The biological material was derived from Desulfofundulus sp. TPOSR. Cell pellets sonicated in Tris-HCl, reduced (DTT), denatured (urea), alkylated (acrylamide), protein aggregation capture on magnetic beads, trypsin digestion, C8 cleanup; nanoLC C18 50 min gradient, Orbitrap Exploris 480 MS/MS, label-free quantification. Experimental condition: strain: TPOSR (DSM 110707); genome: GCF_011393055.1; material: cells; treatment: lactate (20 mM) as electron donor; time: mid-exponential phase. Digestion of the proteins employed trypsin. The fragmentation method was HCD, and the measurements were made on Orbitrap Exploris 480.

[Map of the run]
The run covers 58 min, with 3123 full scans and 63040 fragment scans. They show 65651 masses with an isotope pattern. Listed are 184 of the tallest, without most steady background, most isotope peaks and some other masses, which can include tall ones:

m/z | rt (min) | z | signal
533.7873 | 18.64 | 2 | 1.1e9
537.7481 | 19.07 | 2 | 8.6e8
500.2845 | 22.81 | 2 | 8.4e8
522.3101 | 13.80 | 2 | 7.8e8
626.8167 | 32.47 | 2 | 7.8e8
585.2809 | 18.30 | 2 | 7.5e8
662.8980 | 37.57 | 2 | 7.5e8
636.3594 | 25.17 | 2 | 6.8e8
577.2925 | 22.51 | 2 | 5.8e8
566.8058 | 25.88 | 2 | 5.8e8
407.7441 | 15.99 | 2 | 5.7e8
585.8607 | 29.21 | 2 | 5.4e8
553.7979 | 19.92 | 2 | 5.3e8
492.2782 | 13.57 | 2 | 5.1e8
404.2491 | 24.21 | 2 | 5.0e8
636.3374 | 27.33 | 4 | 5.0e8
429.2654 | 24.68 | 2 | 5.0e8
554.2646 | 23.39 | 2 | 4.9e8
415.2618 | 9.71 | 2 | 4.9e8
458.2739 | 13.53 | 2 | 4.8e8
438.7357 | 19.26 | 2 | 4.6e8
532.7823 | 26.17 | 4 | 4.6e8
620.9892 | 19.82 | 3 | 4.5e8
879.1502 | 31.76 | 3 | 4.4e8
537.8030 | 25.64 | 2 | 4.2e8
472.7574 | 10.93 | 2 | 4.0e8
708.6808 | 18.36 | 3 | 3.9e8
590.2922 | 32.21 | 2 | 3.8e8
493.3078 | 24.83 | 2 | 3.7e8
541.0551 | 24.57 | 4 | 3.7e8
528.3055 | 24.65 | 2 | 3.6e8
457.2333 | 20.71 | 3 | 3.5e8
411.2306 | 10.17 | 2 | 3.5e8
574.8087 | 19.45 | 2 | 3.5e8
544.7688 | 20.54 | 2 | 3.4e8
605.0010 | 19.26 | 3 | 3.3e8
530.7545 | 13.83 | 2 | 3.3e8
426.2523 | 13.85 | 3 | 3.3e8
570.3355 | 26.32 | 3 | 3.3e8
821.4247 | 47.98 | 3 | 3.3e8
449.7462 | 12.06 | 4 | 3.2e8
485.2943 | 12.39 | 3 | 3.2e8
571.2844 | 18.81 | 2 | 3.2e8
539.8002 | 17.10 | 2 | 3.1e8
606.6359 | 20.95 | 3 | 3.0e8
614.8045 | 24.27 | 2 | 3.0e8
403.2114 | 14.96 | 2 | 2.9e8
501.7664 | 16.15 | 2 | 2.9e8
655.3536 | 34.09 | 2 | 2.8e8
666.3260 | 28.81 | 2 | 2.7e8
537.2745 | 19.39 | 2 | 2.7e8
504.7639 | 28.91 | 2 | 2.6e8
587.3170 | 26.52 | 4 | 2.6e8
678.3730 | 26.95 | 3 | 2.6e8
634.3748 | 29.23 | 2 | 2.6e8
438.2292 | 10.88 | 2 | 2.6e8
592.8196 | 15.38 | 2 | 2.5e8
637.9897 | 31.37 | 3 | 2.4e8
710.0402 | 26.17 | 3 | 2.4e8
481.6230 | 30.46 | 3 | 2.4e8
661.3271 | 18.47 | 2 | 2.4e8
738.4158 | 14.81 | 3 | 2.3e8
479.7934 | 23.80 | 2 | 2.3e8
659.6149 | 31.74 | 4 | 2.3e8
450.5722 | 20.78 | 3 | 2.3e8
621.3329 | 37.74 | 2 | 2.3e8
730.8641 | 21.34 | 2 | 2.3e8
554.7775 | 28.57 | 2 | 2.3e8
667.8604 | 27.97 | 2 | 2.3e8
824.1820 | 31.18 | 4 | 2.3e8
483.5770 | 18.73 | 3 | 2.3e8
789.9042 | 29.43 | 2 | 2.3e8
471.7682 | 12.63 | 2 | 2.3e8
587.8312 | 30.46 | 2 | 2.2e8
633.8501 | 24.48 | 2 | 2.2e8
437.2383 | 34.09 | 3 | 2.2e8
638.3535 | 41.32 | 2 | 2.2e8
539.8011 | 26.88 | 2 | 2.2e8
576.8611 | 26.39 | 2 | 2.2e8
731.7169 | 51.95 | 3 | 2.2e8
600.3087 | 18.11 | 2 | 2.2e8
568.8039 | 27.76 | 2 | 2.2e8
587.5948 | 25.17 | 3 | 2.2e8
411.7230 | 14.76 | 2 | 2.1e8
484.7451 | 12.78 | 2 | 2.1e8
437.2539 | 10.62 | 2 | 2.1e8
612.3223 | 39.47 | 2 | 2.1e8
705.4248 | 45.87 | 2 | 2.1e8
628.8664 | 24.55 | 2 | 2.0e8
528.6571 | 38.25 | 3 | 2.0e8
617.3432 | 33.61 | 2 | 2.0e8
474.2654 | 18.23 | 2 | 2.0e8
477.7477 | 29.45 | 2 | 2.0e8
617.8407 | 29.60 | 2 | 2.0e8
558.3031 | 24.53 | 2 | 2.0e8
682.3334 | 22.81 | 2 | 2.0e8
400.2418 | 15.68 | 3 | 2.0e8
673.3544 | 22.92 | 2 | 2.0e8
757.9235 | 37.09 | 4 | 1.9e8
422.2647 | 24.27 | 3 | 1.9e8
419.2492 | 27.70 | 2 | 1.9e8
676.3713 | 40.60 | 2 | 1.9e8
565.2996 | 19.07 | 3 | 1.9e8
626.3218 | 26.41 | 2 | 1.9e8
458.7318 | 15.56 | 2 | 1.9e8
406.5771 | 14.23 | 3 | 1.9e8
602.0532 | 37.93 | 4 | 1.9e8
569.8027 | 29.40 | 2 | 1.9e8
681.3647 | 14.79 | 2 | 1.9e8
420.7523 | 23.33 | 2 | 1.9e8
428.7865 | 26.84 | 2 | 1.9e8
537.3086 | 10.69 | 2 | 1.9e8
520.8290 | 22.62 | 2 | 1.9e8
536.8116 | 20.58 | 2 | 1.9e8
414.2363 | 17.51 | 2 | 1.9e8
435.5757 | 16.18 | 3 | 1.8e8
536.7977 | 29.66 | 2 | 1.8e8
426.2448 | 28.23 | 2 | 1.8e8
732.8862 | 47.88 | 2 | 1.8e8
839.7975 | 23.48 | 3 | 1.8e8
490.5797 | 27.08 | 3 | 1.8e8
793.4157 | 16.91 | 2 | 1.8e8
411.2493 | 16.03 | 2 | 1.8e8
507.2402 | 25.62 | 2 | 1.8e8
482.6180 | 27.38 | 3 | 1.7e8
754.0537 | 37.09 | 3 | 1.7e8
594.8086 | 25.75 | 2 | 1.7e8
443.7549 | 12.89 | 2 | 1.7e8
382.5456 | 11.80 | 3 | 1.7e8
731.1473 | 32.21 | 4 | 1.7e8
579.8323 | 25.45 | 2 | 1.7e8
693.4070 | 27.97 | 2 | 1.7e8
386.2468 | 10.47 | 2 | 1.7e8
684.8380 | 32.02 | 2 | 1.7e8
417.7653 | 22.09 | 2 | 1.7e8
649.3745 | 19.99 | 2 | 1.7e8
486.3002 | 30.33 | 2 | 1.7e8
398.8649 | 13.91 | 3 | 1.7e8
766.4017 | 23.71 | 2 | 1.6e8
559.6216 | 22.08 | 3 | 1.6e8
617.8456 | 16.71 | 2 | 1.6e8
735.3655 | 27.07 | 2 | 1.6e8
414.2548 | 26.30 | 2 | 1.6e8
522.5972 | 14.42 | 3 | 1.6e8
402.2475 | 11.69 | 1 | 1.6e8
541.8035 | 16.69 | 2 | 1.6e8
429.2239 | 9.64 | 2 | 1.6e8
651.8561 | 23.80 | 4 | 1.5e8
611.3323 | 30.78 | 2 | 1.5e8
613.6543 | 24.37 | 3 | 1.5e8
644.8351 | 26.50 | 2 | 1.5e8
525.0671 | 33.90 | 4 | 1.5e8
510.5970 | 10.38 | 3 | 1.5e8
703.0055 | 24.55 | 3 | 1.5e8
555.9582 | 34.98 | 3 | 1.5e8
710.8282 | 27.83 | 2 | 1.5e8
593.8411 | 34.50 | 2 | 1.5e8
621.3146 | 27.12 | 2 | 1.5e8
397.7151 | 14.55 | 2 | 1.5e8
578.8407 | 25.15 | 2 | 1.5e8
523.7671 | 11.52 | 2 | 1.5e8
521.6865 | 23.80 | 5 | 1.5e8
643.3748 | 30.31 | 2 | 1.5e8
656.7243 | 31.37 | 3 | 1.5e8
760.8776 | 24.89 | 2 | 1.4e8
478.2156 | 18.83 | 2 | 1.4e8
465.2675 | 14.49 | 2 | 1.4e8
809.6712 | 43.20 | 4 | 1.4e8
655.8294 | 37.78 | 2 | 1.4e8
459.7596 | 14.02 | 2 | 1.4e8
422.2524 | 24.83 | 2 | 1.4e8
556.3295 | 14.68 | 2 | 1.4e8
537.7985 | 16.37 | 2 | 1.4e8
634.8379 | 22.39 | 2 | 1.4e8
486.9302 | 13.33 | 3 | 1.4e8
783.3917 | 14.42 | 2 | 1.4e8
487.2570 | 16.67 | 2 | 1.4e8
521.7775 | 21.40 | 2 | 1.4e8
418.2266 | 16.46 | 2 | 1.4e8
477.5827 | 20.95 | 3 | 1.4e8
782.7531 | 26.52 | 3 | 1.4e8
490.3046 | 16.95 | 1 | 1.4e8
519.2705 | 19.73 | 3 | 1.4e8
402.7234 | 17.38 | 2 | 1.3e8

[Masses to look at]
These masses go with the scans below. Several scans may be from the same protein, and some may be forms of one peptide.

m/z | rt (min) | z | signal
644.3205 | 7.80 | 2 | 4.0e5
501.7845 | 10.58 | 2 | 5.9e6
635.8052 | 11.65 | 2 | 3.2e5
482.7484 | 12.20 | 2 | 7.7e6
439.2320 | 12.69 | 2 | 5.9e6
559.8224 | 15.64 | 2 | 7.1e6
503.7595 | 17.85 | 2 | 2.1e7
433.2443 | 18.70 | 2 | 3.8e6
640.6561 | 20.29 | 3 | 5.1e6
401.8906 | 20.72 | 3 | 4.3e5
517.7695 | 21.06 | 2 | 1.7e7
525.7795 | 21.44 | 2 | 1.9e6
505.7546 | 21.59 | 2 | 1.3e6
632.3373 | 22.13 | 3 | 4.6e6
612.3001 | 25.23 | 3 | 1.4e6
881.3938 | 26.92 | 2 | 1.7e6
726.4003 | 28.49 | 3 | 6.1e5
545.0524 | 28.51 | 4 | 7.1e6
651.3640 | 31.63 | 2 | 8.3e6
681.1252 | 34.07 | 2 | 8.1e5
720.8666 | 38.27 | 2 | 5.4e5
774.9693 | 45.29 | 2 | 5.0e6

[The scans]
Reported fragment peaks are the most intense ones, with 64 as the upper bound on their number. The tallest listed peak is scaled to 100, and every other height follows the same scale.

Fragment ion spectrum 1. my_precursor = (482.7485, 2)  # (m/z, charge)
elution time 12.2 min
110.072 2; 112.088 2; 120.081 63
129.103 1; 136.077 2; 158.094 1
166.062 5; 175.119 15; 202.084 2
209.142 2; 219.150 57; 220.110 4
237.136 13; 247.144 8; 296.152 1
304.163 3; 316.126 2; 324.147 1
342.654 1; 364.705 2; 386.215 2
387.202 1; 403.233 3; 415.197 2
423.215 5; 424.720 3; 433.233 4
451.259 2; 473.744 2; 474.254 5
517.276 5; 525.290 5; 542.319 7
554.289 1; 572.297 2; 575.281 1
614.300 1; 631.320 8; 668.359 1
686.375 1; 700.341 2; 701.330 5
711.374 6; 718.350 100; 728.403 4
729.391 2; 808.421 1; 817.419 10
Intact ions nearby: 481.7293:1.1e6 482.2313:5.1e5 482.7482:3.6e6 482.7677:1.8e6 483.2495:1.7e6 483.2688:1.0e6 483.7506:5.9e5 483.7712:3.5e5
Assigned peaks: y1 +R = 175.12 | y2 +E = 304.16 | y3 +V = 403.23 | y4 +N = 517.28 | y5 +N = 631.32 | y6 +S = 718.35 | y7 +V = 817.42 | b2 +FV = 247.14 | y1-17 = 158.09 | y5-17 = 614.30 | y6-18 = 700.34 | y6-17 = 701.33 | a2 = 219.15 | parent-18^2 = 473.74 | SN internal = 202.08 | SNN internal = 316.13 | VSNN internal = 415.20 | R-17 immonium = 112.09 | F immonium = 120.08
Rank 1: FVSNNVER (confidence 99%)
Source protein: ATP-binding protein (SAMN02745219_01082, A0A1M6E0A6, Desulfofundulus thermosubterraneus)

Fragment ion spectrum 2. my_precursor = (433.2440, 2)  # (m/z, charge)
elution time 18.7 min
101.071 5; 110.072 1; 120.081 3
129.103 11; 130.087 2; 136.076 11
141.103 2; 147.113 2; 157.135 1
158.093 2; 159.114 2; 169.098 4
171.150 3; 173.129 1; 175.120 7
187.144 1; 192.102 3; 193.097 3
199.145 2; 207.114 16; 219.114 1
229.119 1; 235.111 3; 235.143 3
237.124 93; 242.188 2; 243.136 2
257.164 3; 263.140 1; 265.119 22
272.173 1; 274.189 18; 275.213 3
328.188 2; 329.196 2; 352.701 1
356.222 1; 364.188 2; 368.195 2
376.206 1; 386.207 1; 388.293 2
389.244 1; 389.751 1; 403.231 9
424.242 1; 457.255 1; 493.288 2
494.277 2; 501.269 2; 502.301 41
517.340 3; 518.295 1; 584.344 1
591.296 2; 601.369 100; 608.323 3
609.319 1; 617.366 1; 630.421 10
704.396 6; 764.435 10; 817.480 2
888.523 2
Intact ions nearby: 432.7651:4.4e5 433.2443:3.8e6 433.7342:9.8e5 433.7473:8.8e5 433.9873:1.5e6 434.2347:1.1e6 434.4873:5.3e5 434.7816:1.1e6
Assigned peaks: y1 +R = 175.12 | y2 +V = 274.19 | y3 +E = 403.23 | y4 +V = 502.30 | y5 +V = 601.37 | y6 +Y = 764.44 | b2 +TY = 265.12 | b3 +V = 364.19 | y1-17 = 158.09 | y2-17 = 257.16 | y3-17 = 386.21 | y5-17 = 584.34 | a2 = 237.12 | parent-18^2 = 424.24 | VV-28 internal = 171.15 | VV internal = 199.15 | VE internal = 229.12 | YV-28 internal = 235.14 | YV internal = 263.14 | VVE internal = 328.19 | Y immonium = 136.08
Rank 1: TYVVEVR (confidence 99%)
Source protein: Transcription termination/antitermination protein NusA (nusA, A0A1M6B4K7, Desulfofundulus thermosubterraneus)

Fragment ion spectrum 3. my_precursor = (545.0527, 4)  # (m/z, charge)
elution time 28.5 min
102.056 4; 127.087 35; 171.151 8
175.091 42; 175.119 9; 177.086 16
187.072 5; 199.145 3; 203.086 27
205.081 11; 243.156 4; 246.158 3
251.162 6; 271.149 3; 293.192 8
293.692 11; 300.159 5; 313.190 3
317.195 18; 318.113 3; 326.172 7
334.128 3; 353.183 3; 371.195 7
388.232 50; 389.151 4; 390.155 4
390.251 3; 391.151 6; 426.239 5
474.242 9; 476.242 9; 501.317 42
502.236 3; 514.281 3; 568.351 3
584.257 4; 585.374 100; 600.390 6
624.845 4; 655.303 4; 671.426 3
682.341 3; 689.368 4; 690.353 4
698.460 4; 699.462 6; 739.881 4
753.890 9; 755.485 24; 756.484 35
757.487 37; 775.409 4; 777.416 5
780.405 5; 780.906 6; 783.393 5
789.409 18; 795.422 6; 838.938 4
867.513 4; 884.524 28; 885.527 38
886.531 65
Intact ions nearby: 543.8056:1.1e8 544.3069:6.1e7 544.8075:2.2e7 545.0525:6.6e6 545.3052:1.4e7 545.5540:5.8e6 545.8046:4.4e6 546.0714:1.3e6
Assigned peaks: y1 +R = 175.12 | y2 +A = 246.16 | y3 +A = 317.20 | y4 +A = 388.23 | y5 +I = 501.32 | y5^2 = 251.16 | y6 +V = 600.39 | y7 +A = 671.43 | b2 +VV = 199.15 | b3 +N = 313.19 | b6 +MHT = 682.34 | b7 +I = 795.42 | b11^2 = 624.85 | b12^2 +E = 689.37 | b13^2 +E = 753.89 | b14^2 +A = 789.41 | b15^2 +V = 838.94 | b7-18 = 777.42 | b14-18^2 = 780.41 | a2 = 171.15 | EAV internal = 300.16 | PLD internal = 326.17 | PLDEE internal = 584.26 | E immonium = 102.06 | b14-18^2 iso1 = 780.91
Rank 1: VVNMHTIKPLDEEAVIAAAR (confidence 99%)
Source protein: Transketolase (SAMN02745219_00566, A0A1M6C240, Desulfofundulus thermosubterraneus)
Apparently also in the isolation window: AMEGLPVTIR [z=2] - b2 = 203.09 | b4 = 389.15 | b5 = 502.24 | y5 = 585.37 | y6 = 698.46 | y7 = 755.49 | y8 = 884.52

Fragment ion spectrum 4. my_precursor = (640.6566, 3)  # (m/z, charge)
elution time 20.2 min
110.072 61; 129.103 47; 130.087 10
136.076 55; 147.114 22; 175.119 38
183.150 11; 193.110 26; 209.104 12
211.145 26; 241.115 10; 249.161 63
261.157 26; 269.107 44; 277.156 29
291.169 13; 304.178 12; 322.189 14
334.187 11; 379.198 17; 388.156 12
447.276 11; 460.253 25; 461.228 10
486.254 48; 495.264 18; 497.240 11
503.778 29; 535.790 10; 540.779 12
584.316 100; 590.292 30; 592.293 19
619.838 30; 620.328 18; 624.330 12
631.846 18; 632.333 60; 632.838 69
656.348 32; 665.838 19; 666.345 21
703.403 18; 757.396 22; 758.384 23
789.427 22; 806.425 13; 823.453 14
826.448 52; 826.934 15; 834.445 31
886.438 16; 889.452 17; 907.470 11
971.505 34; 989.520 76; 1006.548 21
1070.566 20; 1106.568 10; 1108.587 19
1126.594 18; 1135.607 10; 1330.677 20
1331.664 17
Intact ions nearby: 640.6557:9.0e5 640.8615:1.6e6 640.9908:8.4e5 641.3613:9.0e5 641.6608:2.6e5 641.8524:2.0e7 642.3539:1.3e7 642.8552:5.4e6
Assigned peaks: y1 +K = 147.11 | y3 +SG = 291.17 | y6 +TEV = 620.33 | y7 +H = 757.40 | y7^2 = 379.20 | y8 +E = 886.44 | y12 = 1330.68 | y12^2 = 665.84 | b2 +HM = 269.11 | b5 +HAL = 590.29 | b7 +PA = 758.38 | b8^2 +Y = 461.23 | y1-18 = 129.10 | y1-17 = 130.09 | b3-18 = 388.16 | a2 = 241.12 | HAL internal = 322.19 | H immonium = 110.07 | Y immonium = 136.08 | y12^2 iso1 = 666.35
Rank 1: HMHALPAYLEHTEVSGK (confidence 99%)
Source protein: ATP-binding protein (SAMN02745219_01082, A0A1M6E0A6, Desulfofundulus thermosubterraneus)

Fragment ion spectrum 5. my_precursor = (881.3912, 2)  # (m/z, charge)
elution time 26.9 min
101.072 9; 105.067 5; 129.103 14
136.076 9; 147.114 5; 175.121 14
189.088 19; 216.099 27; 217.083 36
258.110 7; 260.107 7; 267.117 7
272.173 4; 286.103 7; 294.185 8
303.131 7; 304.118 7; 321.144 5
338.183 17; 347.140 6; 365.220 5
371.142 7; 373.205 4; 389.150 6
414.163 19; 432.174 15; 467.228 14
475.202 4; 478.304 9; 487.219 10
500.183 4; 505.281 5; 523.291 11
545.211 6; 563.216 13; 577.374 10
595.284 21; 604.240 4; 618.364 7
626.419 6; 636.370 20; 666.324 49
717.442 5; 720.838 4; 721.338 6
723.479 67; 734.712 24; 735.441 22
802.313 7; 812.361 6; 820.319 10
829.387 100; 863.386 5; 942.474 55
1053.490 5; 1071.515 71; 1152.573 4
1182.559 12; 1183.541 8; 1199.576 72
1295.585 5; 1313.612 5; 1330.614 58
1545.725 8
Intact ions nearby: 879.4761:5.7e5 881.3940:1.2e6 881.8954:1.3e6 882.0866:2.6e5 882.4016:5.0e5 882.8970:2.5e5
Assigned peaks: y1 +R = 175.12 | y2 +Y = 338.18 | y3 +E = 467.23 | y4 +Q = 595.28 | y5 +A = 666.32 | y6 +Y = 829.39 | y7 +I = 942.47 | y8 +E = 1071.52 | y9 +Q = 1199.58 | y10 +M = 1330.61 | b2 +SE = 217.08 | b3 +S = 304.12 | b4 +Q = 432.17 | b5 +M = 563.22 | b7 +QE = 820.32 | y6-17 = 812.36 | y9-17 = 1182.56 | y11-18^2 = 720.84 | b3-18 = 286.10 | b4-18 = 414.16 | b5-18 = 545.21 | b7-18 = 802.31 | a2 = 189.09 | SQ internal = 216.10 | QE internal = 258.11 | QM internal = 260.11 | SQM internal = 347.14 | MQE-18 internal = 371.14 | MQE internal = 389.15 | SQMQ internal = 475.20 | Q immonium = 101.07 | Y immonium = 136.08 | y11-18^2 iso1 = 721.34
Rank 1: SESQMQEIYAQEYR (confidence 90%)
Source protein: Transcription termination/antitermination protein NusA (nusA, A0A1M6B4K7, Desulfofundulus thermosubterraneus)

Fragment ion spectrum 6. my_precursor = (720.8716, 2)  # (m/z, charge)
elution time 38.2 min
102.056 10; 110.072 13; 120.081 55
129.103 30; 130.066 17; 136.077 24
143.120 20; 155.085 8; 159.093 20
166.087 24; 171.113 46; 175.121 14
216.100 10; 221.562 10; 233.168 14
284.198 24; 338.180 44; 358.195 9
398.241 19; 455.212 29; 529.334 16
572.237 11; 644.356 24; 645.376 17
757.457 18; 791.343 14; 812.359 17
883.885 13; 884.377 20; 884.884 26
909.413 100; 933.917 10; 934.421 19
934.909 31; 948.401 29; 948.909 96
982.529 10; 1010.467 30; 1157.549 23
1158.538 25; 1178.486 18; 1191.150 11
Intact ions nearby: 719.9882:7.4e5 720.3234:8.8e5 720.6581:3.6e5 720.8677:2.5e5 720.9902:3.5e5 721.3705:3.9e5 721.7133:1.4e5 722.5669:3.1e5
Assigned peaks: y1 +R = 175.12 | y2 +Y = 338.18 | y6 = 812.36 | y7 +P = 909.41 | y7^2 = 455.21 | y8 +T = 1010.47 | y9 +F = 1157.55 | b2 +AV = 171.11 | b3 +L = 284.20 | a2 = 143.12 | PPDFD internal = 572.24 | F immonium = 120.08 | Y immonium = 136.08
Rank 1: AVLFTPPDFDYR (confidence 90%)
Source protein: Methyltransferase domain-containing protein (GFC01_04210, A0A6N7IPG7, Desulfofundulus thermobenzoicus)

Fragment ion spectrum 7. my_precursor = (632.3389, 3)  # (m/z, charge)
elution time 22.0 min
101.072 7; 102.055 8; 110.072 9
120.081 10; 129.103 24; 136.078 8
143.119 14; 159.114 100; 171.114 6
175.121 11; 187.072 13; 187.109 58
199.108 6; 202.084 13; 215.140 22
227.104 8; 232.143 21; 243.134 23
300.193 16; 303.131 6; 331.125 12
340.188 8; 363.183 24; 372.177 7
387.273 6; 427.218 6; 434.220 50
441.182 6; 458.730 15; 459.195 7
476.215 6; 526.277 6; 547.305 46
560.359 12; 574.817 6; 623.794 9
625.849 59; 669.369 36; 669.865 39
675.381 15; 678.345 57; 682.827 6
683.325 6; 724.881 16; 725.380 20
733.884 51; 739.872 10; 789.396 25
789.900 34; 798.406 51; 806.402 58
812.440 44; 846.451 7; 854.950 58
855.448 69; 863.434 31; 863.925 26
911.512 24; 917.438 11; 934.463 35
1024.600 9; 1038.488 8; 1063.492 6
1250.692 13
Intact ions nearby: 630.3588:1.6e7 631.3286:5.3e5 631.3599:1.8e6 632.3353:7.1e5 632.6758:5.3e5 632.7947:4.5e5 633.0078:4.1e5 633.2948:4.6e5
Assigned peaks: y5 = 560.36 | y6 +D = 675.38 | y7 +H = 812.44 | y8 +V = 911.51 | y9 +L = 1024.60 | y11 +PE = 1250.69 | y11^2 = 625.85 | y12^2 +S = 669.37 | y13^2 +E = 733.88 | y14^2 +E = 798.41 | y15^2 +L = 854.95 | b2 +SV = 187.11 | b3 +L = 300.19 | y1-18 = 129.10 | y13-18^2 = 724.88 | y13-17^2 = 725.38 | y14-18^2 = 789.40 | y14-17^2 = 789.90 | a2 = 159.11 | VA-28 internal = 143.12 | VA internal = 171.11 | PE-28 internal = 199.11 | LE-28 internal = 215.14 | PE internal = 227.10 | LE internal = 243.13 | PEL internal = 340.19 | LEE internal = 372.18 | SPEL internal = 427.22 | E immonium = 102.06 | H immonium = 110.07 | y12^2 iso1 = 669.87 | y15^2 iso1 = 855.45
Rank 1: SVLEESPELVHDSVARK (confidence 99%)
Source protein: ATP-binding protein (SAMN02745219_01082, A0A1M6E0A6, Desulfofundulus thermosubterraneus)

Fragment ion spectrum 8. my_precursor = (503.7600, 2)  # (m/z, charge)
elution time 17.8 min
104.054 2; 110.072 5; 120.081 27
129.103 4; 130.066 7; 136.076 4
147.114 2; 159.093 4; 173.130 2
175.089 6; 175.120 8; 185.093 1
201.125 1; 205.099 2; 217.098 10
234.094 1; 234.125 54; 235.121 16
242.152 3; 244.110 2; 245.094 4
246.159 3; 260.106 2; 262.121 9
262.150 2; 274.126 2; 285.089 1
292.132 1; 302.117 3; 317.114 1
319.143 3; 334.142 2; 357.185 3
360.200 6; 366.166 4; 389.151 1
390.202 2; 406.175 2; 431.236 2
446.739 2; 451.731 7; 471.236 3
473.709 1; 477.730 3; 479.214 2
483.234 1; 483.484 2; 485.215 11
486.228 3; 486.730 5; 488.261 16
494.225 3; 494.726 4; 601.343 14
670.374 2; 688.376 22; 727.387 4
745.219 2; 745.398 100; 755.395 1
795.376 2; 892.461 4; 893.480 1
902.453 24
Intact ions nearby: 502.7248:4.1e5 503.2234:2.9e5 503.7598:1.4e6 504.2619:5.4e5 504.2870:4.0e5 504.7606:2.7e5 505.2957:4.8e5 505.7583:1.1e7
Assigned peaks: y1 +R = 175.12 | y2 +A = 246.16 | y3 +N = 360.20 | y4 +Q = 488.26 | y5 +L = 601.34 | y6 +S = 688.38 | y7 +G = 745.40 | y8 +F = 892.46 | y8^2 = 446.74 | b2 +NF = 262.12 | b3 +G = 319.14 | b4 +S = 406.18 | y4-17 = 471.24 | y6-18 = 670.37 | y7-18 = 727.39 | b2-18 = 244.11 | b2-17 = 245.09 | b3-17 = 302.12 | b4-17 = 389.15 | a2 = 234.13 | SL-28 internal = 173.13 | SL internal = 201.13 | FG internal = 205.10 | LQ internal = 242.15 | FGS internal = 292.13 | F immonium = 120.08
Rank 1: NFGSLQNAR (confidence 99%)
Source protein: Transcription termination/antitermination protein NusA (nusA, A0A1M6B4K7, Desulfofundulus thermosubterraneus)

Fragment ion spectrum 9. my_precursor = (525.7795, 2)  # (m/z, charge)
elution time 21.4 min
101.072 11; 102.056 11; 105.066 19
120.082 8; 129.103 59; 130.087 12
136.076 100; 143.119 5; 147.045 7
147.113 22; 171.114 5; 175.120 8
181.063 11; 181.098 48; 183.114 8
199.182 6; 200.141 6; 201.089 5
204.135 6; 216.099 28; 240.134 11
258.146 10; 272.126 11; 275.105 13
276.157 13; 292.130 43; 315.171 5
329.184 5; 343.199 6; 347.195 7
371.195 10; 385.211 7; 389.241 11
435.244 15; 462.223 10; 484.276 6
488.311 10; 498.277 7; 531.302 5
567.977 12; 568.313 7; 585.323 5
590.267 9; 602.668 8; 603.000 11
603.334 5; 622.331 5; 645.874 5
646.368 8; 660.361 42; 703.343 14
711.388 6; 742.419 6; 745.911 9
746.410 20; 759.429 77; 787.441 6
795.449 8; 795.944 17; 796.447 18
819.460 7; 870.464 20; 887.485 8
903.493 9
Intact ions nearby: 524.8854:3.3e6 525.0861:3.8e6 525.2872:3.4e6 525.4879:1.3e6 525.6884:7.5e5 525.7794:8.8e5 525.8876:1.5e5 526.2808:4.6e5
Assigned peaks: y1 +K = 147.11 | y2 +E = 276.16 | y3 +I = 389.24 | y4 +V = 488.31 | y5 +D = 603.33 | y6 +G = 660.36 | y7 +V = 759.43 | y8 +Q = 887.49 | b2 +YQ = 292.13 | y1-18 = 129.10 | y1-17 = 130.09 | y2-18 = 258.15 | y5-18 = 585.32 | y8-17 = 870.46 | y8-18^2 = 435.24 | b2-17 = 275.11 | VGD internal = 272.13 | VGDV internal = 371.20 | GDVI internal = 385.21 | Q immonium = 101.07 | E immonium = 102.06 | Y immonium = 136.08
Rank 1: YQVGDVIEK (confidence 99%)
Source protein: Transcription termination/antitermination protein NusA (nusA, A0A1M6B4K7, Desulfofundulus thermosubterraneus)

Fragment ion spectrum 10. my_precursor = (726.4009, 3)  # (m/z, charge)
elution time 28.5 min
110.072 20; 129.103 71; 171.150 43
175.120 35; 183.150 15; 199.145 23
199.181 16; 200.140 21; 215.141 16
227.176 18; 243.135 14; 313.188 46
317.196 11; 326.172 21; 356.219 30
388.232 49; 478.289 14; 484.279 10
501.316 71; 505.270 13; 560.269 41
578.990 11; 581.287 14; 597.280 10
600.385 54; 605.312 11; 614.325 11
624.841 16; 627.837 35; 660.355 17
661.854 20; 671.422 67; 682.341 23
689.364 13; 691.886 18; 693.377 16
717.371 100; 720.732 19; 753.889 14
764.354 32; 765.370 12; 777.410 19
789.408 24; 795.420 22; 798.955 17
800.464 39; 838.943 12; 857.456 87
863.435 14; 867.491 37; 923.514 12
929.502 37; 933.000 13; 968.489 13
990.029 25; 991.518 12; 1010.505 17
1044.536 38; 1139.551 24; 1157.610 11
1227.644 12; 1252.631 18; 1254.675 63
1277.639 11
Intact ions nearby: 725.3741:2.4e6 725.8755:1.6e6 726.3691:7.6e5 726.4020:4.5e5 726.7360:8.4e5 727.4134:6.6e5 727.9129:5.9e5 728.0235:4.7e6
Same neutral mass as scan 3, in a different charge state and at about the same time. Shared peaks include scan 3's b14^2, b15^2, y1, y3, y4, y5, y6 and y7.
Assigned peaks: y1 +R = 175.12 | y3 +AA = 317.20 | y4 +A = 388.23 | y5 +I = 501.32 | y6 +V = 600.39 | y7 +A = 671.42 | y8 +E = 800.46 | y9 +E = 929.50 | y10 +D = 1044.54 | y11 +L = 1157.61 | y12 +P = 1254.68 | y12^2 = 627.84 | y13^2 +K = 691.89 | y15^2 +TI = 798.96 | y16^2 +H = 867.49 | y17^2 +M = 933.00 | y18^2 +N = 990.03 | y18^3 = 660.36 | y19^3 +V = 693.38 | b2 +VV = 199.15 | b3 +N = 313.19 | b5 +MH = 581.29 | b6 +T = 682.34 | b7 +I = 795.42 | b8 +K = 923.51 | b11^2 +PLD = 624.84 | b12^2 +E = 689.36 | b13^2 +E = 753.89 | b14^2 +A = 789.41 | b15^2 +V = 838.94 | b7-18 = 777.41 | a2 = 171.15 | parent-17^3 = 720.73 | TI internal = 215.14 | PLD internal = 326.17 | H immonium = 110.07
Rank 1: VVNMHTIKPLDEEAVIAAAR (confidence 99%)
Source protein: Transketolase (SAMN02745219_00566, A0A1M6C240, Desulfofundulus thermosubterraneus)

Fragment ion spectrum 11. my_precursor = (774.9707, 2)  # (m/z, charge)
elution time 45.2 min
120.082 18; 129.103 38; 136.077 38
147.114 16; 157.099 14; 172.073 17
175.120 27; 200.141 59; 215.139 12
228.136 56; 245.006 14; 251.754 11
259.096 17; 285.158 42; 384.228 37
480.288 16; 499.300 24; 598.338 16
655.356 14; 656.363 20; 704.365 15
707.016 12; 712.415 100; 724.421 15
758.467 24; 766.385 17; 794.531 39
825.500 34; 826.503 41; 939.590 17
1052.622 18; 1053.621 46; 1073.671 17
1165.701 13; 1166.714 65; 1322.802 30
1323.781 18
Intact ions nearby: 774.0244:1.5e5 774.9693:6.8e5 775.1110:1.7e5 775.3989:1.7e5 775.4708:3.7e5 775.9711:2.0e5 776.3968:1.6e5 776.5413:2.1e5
Assigned peaks: y1 +R = 175.12 | y7 = 712.42 | y8 +L = 825.50 | y10 +NL = 1052.62 | y11 +L = 1165.70 | b2 +NI = 228.14 | b3 +G = 285.16 | b4 +V = 384.23 | y6-17 = 598.34 | b5-17 = 480.29 | a2 = 200.14 | GV-28 internal = 129.10 | GV internal = 157.10 | GN internal = 172.07
Rank 1: NIGVLNLLPGNLGVR (confidence 99%)
Source protein: ATP-binding protein (SAMN02745219_01082, A0A1M6E0A6, Desulfofundulus thermosubterraneus)

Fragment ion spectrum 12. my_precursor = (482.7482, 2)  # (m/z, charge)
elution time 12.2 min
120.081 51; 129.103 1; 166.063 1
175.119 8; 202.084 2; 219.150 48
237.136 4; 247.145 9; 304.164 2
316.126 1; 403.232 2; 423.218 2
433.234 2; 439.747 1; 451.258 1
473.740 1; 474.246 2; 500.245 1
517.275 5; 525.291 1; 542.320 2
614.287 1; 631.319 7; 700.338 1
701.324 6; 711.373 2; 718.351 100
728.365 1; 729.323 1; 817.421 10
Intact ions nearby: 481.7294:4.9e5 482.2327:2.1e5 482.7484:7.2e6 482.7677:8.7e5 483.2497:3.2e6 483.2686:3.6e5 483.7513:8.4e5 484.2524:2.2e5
The same precursor as scan 1 and at about the same time. Shared peaks include scan 1's b2, y1, y2, y3, y4, y5, y6 and y7.
Assigned peaks: y1 +R = 175.12 | y2 +E = 304.16 | y3 +V = 403.23 | y4 +N = 517.28 | y5 +N = 631.32 | y6 +S = 718.35 | y7 +V = 817.42 | b2 +FV = 247.15 | y4-17 = 500.25 | y5-17 = 614.29 | y6-18 = 700.34 | y6-17 = 701.32 | a2 = 219.15 | parent-18^2 = 473.74 | SN internal = 202.08 | SNN internal = 316.13 | F immonium = 120.08
Rank 1: FVSNNVER (confidence 99%)
Source protein: ATP-binding protein (SAMN02745219_01082, A0A1M6E0A6, Desulfofundulus thermosubterraneus)

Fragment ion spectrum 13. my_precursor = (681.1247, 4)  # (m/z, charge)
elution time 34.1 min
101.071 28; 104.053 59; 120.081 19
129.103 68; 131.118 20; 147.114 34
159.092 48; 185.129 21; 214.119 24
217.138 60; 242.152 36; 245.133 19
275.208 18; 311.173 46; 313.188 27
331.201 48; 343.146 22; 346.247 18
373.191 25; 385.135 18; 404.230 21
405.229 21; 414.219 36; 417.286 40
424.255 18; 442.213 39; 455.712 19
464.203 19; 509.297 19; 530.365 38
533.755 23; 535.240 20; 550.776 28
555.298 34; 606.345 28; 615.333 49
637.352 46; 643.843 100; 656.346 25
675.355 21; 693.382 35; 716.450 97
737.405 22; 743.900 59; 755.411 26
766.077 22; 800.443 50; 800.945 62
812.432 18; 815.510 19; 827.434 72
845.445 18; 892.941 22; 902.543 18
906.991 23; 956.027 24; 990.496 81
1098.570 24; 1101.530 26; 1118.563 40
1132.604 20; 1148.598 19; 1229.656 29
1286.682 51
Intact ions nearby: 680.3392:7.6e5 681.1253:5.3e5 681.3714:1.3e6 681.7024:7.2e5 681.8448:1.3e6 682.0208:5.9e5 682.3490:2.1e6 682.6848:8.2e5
Assigned peaks: y1 +K = 147.11 | y3 +PS = 331.20 | y19^2 = 1098.57 | b2 +IQ = 242.15 | b3 +A = 313.19 | y1-18 = 129.10 | Q immonium = 101.07 | W immonium = 159.09
Rank 1: IQAIVNELNGEKIDVIKWNPDPSK isolated at M+1 (confidence 55%)
Source protein: Transcription termination/antitermination protein NusA (nusA, A0A1M6B4K7, Desulfofundulus thermosubterraneus), if the peptide is right

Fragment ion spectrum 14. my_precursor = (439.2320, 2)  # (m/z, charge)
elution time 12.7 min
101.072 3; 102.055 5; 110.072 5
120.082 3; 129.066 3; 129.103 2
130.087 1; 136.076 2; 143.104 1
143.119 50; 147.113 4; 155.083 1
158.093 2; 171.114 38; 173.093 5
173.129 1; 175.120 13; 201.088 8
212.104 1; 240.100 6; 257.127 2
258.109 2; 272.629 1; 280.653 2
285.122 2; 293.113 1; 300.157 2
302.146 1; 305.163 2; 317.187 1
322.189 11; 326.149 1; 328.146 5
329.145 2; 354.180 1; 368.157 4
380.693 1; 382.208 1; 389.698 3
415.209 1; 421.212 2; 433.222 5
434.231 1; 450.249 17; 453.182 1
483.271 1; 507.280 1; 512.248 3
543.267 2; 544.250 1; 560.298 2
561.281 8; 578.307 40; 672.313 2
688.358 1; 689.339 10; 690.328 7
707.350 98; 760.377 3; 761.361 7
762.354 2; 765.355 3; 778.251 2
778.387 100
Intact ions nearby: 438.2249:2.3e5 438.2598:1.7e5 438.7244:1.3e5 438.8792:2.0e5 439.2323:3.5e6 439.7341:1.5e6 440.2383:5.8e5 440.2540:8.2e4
Assigned peaks: y1 +R = 175.12 | y2 +F = 322.19 | y3 +Q = 450.25 | y4 +Q = 578.31 | y5 +E = 707.35 | y5^2 = 354.18 | y6 +A = 778.39 | y6^2 = 389.70 | b2 +VA = 171.11 | b3 +E = 300.16 | y1-17 = 158.09 | y2-17 = 305.16 | y3-17 = 433.22 | y4-18 = 560.30 | y4-17 = 561.28 | y5-18 = 689.34 | y5-17 = 690.33 | y6-18 = 760.38 | y6-17 = 761.36 | y6-18^2 = 380.69 | a2 = 143.12 | AE-28 internal = 173.09 | AE internal = 201.09 | EQ-18 internal = 240.10 | QQ internal = 257.13 | EQ internal = 258.11 | AEQ internal = 329.15 | Q immonium = 101.07 | E immonium = 102.06 | F immonium = 120.08
Rank 1: VAEQQFR (confidence 99%)
Source protein: ATP-binding protein (SAMN02745219_01082, A0A1M6E0A6, Desulfofundulus thermosubterraneus)

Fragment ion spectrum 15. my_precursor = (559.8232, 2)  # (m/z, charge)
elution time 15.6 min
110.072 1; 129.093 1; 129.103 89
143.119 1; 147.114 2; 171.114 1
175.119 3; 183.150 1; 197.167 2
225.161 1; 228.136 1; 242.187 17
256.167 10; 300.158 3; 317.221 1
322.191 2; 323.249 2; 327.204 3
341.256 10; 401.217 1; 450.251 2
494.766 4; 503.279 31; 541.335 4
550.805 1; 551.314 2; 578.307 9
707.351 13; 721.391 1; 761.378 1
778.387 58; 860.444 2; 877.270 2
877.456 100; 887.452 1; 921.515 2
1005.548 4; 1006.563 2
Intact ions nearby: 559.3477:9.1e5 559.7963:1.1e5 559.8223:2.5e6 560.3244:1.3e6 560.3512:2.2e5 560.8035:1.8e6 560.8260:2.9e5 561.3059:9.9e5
Relative to scan 14, this peptide measures about 241.18 Da heavier. Recurring here: that scan's y1, y2, y3, y4, y5 and y6. Moved by the same mass: that scan's b3 to 541.34 (b5 here).
Assigned peaks: y1 +R = 175.12 | y2 +F = 322.19 | y3 +Q = 450.25 | y4 +Q = 578.31 | y5 +E = 707.35 | y6 +A = 778.39 | y7 +V = 877.46 | y8 +K = 1005.55 | y8^2 = 503.28 | b2 +IK = 242.19 | b3 +V = 341.26 | b5 +AE = 541.34 | y8-17^2 = 494.77 | b2-17 = 225.16 | b3-18 = 323.25 | VA-28 internal = 143.12 | VA internal = 171.11 | VAE internal = 300.16
Rank 1: IKVAEQQFR (confidence 99%)
Source protein: ATP-binding protein (SAMN02745219_01082, A0A1M6E0A6, Desulfofundulus thermosubterraneus)

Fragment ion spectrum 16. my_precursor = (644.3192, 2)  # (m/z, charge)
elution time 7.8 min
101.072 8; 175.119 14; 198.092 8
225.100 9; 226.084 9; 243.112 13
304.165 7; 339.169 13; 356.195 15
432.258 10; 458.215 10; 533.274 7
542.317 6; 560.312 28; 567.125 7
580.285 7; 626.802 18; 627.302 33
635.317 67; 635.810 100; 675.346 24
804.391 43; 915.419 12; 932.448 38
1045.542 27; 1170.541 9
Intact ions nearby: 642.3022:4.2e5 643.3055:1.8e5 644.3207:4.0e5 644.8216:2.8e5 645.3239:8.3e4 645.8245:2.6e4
Assigned peaks: y1 +R = 175.12 | y2 +E = 304.17 | y3 +K = 432.26 | y4 +Q = 560.31 | y5 +D = 675.35 | y6 +E = 804.39 | y7 +Q = 932.45 | y8 +L = 1045.54 | y9^2 +N = 580.29 | b2 +QN = 243.11 | b3 +L = 356.20 | y4-18 = 542.32 | y7-17 = 915.42 | y7-17^2 = 458.22 | b2-18 = 225.10 | b2-17 = 226.08 | b3-17 = 339.17 | a1 = 101.07 | parent-18^2 = 635.32 | parent-17^2 = 635.81
Rank 1: QNLQEDQKER (confidence 99%)
Source protein: ATP-binding protein (SAMN02745219_01082, A0A1M6E0A6, Desulfofundulus thermosubterraneus)

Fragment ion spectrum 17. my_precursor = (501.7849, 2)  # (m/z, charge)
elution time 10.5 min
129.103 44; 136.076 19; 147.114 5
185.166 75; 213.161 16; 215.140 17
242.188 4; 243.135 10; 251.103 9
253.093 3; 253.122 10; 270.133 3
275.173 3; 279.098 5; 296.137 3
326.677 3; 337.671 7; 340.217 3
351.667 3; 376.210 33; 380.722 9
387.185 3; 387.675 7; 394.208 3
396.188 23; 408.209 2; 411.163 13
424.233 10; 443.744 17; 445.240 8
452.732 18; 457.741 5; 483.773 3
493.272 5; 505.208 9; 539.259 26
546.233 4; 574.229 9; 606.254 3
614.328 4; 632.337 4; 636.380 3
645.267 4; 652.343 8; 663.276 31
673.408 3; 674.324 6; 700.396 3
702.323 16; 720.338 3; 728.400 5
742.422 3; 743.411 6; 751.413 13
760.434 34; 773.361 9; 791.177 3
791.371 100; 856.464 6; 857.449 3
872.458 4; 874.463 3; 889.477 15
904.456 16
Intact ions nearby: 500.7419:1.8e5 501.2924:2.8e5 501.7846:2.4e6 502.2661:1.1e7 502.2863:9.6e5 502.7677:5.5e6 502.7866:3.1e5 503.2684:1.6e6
Assigned peaks: y1 +K = 147.11 | y2 +Q = 275.17 | y5 +LRE = 673.41 | y6 +S = 760.43 | y6^2 = 380.72 | y7 +E = 889.48 | y7^2 = 445.24 | b2 +LE = 243.14 | b6 = 728.40 | b7 +Q = 856.46 | y1-18 = 129.10 | y3-17 = 387.19 | y6-18 = 742.42 | y6-17 = 743.41 | y7-17 = 872.46 | a2 = 215.14 | parent-17^2 = 493.27
Rank 1: LESLREQK (confidence 95%)
Source protein: ATP-binding protein (SAMN02745219_01082, A0A1M6E0A6, Desulfofundulus thermosubterraneus)

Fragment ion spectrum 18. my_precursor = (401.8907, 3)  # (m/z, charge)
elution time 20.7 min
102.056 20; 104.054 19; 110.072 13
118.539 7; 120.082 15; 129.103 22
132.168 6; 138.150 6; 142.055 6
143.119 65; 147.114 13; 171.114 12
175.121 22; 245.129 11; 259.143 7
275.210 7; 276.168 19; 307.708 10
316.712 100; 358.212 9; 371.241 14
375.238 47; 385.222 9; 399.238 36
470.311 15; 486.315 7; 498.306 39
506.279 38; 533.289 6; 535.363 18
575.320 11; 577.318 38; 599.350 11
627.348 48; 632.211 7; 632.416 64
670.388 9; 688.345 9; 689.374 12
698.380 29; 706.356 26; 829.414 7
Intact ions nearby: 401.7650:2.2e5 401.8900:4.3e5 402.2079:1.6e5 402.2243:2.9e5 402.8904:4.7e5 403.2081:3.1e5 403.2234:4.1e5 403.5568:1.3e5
Assigned peaks: y1 +R = 175.12 | y2 +T = 276.17 | y3 +V = 375.24 | y4 +M = 506.28 | y5 +A = 577.32 | y6 +E = 706.36 | b3 +REL = 399.24 | b4 +V = 498.31 | b5 +E = 627.35 | b6 +A = 698.38 | y2-17 = 259.14 | y3-17 = 358.21 | y4-17^2 = 245.13 | y6-18 = 688.35 | a3 = 371.24 | a4 = 470.31 | a5 = 599.35 | a6 = 670.39 | E immonium = 102.06 | M immonium = 104.05
Rank 1: RELVEAMVTR (confidence 99%)
Source protein: ATP-binding protein (SAMN02745219_01082, A0A1M6E0A6, Desulfofundulus thermosubterraneus)

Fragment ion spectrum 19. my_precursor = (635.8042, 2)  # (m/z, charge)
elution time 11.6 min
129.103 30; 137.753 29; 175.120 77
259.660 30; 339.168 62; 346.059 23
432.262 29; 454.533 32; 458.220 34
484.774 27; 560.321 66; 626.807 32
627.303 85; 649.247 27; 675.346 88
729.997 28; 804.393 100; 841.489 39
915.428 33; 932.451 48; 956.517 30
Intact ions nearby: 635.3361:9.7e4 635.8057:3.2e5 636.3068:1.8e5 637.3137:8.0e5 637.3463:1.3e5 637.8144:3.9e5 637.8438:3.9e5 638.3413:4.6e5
Against scan 16, the neutral mass is about 17.03 Da lighter. Recurring here: scan 16's y1, y3, y4, y5, y6 and y7. Moved by the same mass: scan 16's b3 to 339.17.
Assigned peaks: y1 +R = 175.12 | y3 +KE = 432.26 | y4 +Q = 560.32 | y5 +D = 675.35 | y6 +E = 804.39 | y7 +Q = 932.45 | b3 +[-17.0265]-QNL = 339.17 | y7-17 = 915.43 | y7-17^2 = 458.22 | parent-18^2 = 626.81 | parent-17^2 = 627.30
Rank 1: [-17.0265]-QNLQEDQKER (confidence 90%)
Source protein: ATP-binding protein (SAMN02745219_01082, A0A1M6E0A6, Desulfofundulus thermosubterraneus)

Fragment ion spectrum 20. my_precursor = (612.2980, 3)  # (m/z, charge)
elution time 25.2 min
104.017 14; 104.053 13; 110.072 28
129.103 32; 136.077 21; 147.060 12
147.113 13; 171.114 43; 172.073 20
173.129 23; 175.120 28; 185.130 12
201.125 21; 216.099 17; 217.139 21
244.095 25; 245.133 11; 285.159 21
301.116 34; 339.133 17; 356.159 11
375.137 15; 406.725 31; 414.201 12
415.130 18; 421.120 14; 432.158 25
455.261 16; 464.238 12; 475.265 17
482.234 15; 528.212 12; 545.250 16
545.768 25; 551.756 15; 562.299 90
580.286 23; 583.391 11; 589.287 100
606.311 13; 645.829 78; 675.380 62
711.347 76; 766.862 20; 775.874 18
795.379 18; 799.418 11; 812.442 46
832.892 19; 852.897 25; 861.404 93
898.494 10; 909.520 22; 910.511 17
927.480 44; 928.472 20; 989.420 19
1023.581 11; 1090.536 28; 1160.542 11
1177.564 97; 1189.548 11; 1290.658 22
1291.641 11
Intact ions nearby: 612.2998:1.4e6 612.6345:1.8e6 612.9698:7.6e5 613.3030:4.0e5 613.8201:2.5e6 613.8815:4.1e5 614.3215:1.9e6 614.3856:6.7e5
Assigned peaks: y1 +R = 175.12 | y5 = 475.27 | y6 +S = 562.30 | y7 +L = 675.38 | y8 +H = 812.44 | y8^2 = 406.73 | y9 +D = 927.48 | y9^2 = 464.24 | y10 +Y = 1090.54 | y10^2 = 545.77 | y11 +S = 1177.56 | y11^2 = 589.29 | y12 +I = 1290.66 | y12^2 = 645.83 | y13^2 +M = 711.35 | y14^2 +E = 775.87 | y15^2 +N = 832.89 | y16^2 +G = 861.40 | b2 +IG = 171.11 | b3 +N = 285.16 | b4 +E = 414.20 | b15^2 = 795.38 | y11-17 = 1160.54 | y11-18^2 = 580.29 | y14-18^2 = 766.86 | y16-17^2 = 852.90 | b5-17 = 528.21 | GN internal = 172.07 | IS-28 internal = 173.13 | IS internal = 201.13 | NE-28 internal = 216.10 | MI-28 internal = 217.14 | NE internal = 244.10 | MI internal = 245.13 | GNE internal = 301.12 | NEM internal = 375.14 | GNEM internal = 432.16 | M immonium = 104.05 | H immonium = 110.07 | Y immonium = 136.08
Rank 1: IGNEMISYDHLSSAAAR (confidence 99%)
Source protein: ATP-binding protein (SAMN02745219_01082, A0A1M6E0A6, Desulfofundulus thermosubterraneus)

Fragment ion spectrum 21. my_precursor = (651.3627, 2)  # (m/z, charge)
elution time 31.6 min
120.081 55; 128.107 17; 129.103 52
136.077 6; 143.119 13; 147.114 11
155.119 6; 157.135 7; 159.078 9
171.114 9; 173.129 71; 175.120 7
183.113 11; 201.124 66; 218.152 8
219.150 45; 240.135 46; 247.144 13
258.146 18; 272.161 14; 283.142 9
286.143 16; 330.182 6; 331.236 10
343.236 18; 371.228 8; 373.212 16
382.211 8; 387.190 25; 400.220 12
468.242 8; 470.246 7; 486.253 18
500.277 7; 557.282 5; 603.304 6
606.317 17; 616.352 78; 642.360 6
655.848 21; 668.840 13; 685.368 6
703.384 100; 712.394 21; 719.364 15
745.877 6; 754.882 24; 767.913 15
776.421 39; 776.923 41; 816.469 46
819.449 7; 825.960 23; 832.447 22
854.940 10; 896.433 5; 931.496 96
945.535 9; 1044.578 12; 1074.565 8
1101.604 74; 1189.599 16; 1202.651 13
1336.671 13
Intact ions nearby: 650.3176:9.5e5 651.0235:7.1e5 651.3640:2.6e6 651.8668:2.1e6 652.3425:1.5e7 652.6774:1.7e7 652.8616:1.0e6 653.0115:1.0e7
Assigned peaks: y1 +K = 147.11 | y2 +A = 218.15 | y3 +L = 331.24 | y6 +PGM = 616.35 | y7 +S = 703.38 | y8 +I = 816.47 | y9 +D = 931.50 | y10 +L = 1044.58 | y11 +G = 1101.60 | y12 +T = 1202.65 | b2 +VT = 201.12 | b3 +G = 258.15 | b4 +L = 371.23 | b5 +D = 486.25 | y1-18 = 129.10 | y7-18 = 685.37 | y8-17^2 = 400.22 | b2-18 = 183.11 | b3-18 = 240.14 | a2 = 173.13 | a4 = 343.24 | parent-18^2 = 642.36 | GL-28 internal = 143.12 | TG internal = 159.08 | GL internal = 171.11 | TGL internal = 272.16 | GLD internal = 286.14 | TGLD internal = 387.19 | PGMLA internal = 470.25
Rank 1: VTGLDISPGMLAK (confidence 99%)
Source protein: Methyltransferase domain-containing protein (GFC01_04210, A0A6N7IPG7, Desulfofundulus thermobenzoicus)

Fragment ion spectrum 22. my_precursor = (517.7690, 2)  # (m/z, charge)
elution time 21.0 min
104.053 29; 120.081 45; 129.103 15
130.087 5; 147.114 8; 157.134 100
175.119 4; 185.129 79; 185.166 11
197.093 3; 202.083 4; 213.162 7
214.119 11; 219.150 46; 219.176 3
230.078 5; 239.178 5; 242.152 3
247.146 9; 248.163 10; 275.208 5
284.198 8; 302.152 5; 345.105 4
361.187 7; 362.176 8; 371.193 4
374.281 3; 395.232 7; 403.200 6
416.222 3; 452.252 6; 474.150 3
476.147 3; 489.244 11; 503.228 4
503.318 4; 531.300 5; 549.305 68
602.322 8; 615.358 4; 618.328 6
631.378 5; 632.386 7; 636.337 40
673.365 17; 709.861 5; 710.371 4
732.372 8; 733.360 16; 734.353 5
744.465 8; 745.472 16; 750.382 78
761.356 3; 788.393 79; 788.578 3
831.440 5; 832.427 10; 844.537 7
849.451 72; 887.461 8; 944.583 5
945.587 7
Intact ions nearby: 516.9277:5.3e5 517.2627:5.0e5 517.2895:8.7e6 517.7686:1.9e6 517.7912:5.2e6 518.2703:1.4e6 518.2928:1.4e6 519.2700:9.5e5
Assigned peaks: y1 +R = 175.12 | y3 +GE = 361.19 | y4 +Q = 489.24 | y5 +L = 602.32 | y6 +A = 673.37 | y7 +D = 788.39 | y8 +V = 887.46 | b2 +FV = 247.15 | b3 +D = 362.18 | a2 = 219.15 | F immonium = 120.08
Rank 1: FVDALQGER (confidence 99%)
Source protein: ATP-binding protein (SAMN02745219_01082, A0A1M6E0A6, Desulfofundulus thermosubterraneus)
Apparently also in the isolation window: ALVNSPGFTK [z=2] - y1 = 147.11 | b2 = 185.13 | y2 = 248.16 | b3 = 284.20 | y3 = 395.23 | y4 = 452.25 | y5 = 549.31 | y6 = 636.34 | y7 = 750.38 | y8 = 849.45

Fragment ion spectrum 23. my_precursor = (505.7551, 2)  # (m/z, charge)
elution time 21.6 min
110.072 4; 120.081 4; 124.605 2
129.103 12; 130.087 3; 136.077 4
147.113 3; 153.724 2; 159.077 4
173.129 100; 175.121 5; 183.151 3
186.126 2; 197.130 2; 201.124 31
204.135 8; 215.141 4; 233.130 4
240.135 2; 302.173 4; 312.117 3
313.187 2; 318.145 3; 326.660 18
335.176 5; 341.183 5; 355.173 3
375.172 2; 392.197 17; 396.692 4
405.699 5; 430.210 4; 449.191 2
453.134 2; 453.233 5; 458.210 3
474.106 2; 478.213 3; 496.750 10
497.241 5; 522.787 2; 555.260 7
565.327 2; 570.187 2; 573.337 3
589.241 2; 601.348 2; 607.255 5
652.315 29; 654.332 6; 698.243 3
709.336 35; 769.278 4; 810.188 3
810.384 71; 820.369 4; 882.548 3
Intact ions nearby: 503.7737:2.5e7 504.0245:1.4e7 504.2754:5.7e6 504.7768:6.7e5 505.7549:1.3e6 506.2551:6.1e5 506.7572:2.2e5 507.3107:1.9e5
Assigned peaks: y1 +K = 147.11 | y2 +G = 204.14 | y3 +M = 335.18 | y4 +G = 392.20 | y5 +Y = 555.26 | y6 +P = 652.32 | y6^2 = 326.66 | y7 +G = 709.34 | y7^2 = 355.17 | y8 +T = 810.38 | y8^2 = 405.70 | b2 +SL = 201.12 | b3 +T = 302.17 | y1-18 = 129.10 | y1-17 = 130.09 | y2-18 = 186.13 | y4-17 = 375.17 | y8-18^2 = 396.69 | y9-18^2 = 453.23 | b4-18 = 341.18 | a2 = 173.13 | parent-18^2 = 496.75 | parent-17^2 = 497.24 | TG internal = 159.08 | LT-18 internal = 197.13 | LT internal = 215.14 | GPY internal = 318.15 | PYGM internal = 449.19 | Y immonium = 136.08
Rank 1: SLTGPYGMGK (confidence 99%)
Source protein: ATP-binding protein (SAMN02745219_01082, A0A1M6E0A6, Desulfofundulus thermosubterraneus)

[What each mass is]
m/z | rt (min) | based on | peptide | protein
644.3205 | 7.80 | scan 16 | QNLQEDQKER | ATP-binding protein (A0A1M6E0A6)
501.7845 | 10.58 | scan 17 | LESLREQK | ATP-binding protein (A0A1M6E0A6)
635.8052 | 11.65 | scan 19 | [-17.0265]-QNLQEDQKER | ATP-binding protein (A0A1M6E0A6)
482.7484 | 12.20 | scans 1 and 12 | FVSNNVER | ATP-binding protein (A0A1M6E0A6)
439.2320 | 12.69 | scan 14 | VAEQQFR | ATP-binding protein (A0A1M6E0A6)
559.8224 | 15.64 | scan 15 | IKVAEQQFR | ATP-binding protein (A0A1M6E0A6)
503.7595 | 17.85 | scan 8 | NFGSLQNAR | nusA
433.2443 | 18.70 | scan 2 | TYVVEVR | nusA
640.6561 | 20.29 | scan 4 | HMHALPAYLEHTEVSGK | ATP-binding protein (A0A1M6E0A6)
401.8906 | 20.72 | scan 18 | RELVEAMVTR | ATP-binding protein (A0A1M6E0A6)
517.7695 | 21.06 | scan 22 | FVDALQGER | ATP-binding protein (A0A1M6E0A6)
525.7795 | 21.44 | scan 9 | YQVGDVIEK | nusA
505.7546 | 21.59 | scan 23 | SLTGPYGMGK | ATP-binding protein (A0A1M6E0A6)
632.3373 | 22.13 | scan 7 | SVLEESPELVHDSVARK | ATP-binding protein (A0A1M6E0A6)
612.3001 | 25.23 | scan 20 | IGNEMISYDHLSSAAAR | ATP-binding protein (A0A1M6E0A6)
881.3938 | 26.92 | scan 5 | SESQMQEIYAQEYR | nusA
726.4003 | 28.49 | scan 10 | VVNMHTIKPLDEEAVIAAAR | Transketolase (A0A1M6C240)
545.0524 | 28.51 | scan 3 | VVNMHTIKPLDEEAVIAAAR | Transketolase (A0A1M6C240)
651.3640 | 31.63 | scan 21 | VTGLDISPGMLAK | Methyltransferase domain-containing protein (A0A6N7IPG7)
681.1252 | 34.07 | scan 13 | IQAIVNELNGEKIDVIKWNPDPSK isolated at M+1 (uncertain) | nusA, if the peptide is right
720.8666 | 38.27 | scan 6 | AVLFTPPDFDYR | Methyltransferase domain-containing protein (A0A6N7IPG7)
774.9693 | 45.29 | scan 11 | NIGVLNLLPGNLGVR | ATP-binding protein (A0A1M6E0A6)

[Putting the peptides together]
- Scans 1, 4, 7, 11, 12, 14, 15, 16, 17, 18, 19, 20, 22 and 23: 12 peptides of ATP-binding protein (SAMN02745219_01082, A0A1M6E0A6, Desulfofundulus thermosubterraneus). These scans cover residues 45-53, 58-67, 156-163, 274-283, 347-363, 418-432, 599-615, 621-629, 678-694, 697-706 and 841-848 of its 1134 residues.
- Scans 2, 5, 8 and 9: 4 peptides of Transcription termination/antitermination protein NusA (nusA, A0A1M6B4K7, Desulfofundulus thermosubterraneus). These scans cover residues 38-46, 87-95, 180-186 and 339-352 of its 361 residues. Scan 13 may belong here too.
- Scans 6 and 21: 2 peptides of Methyltransferase domain-containing protein (GFC01_04210, A0A6N7IPG7, Desulfofundulus thermobenzoicus). These scans cover residues 65-77 and 189-200 of its 229 residues.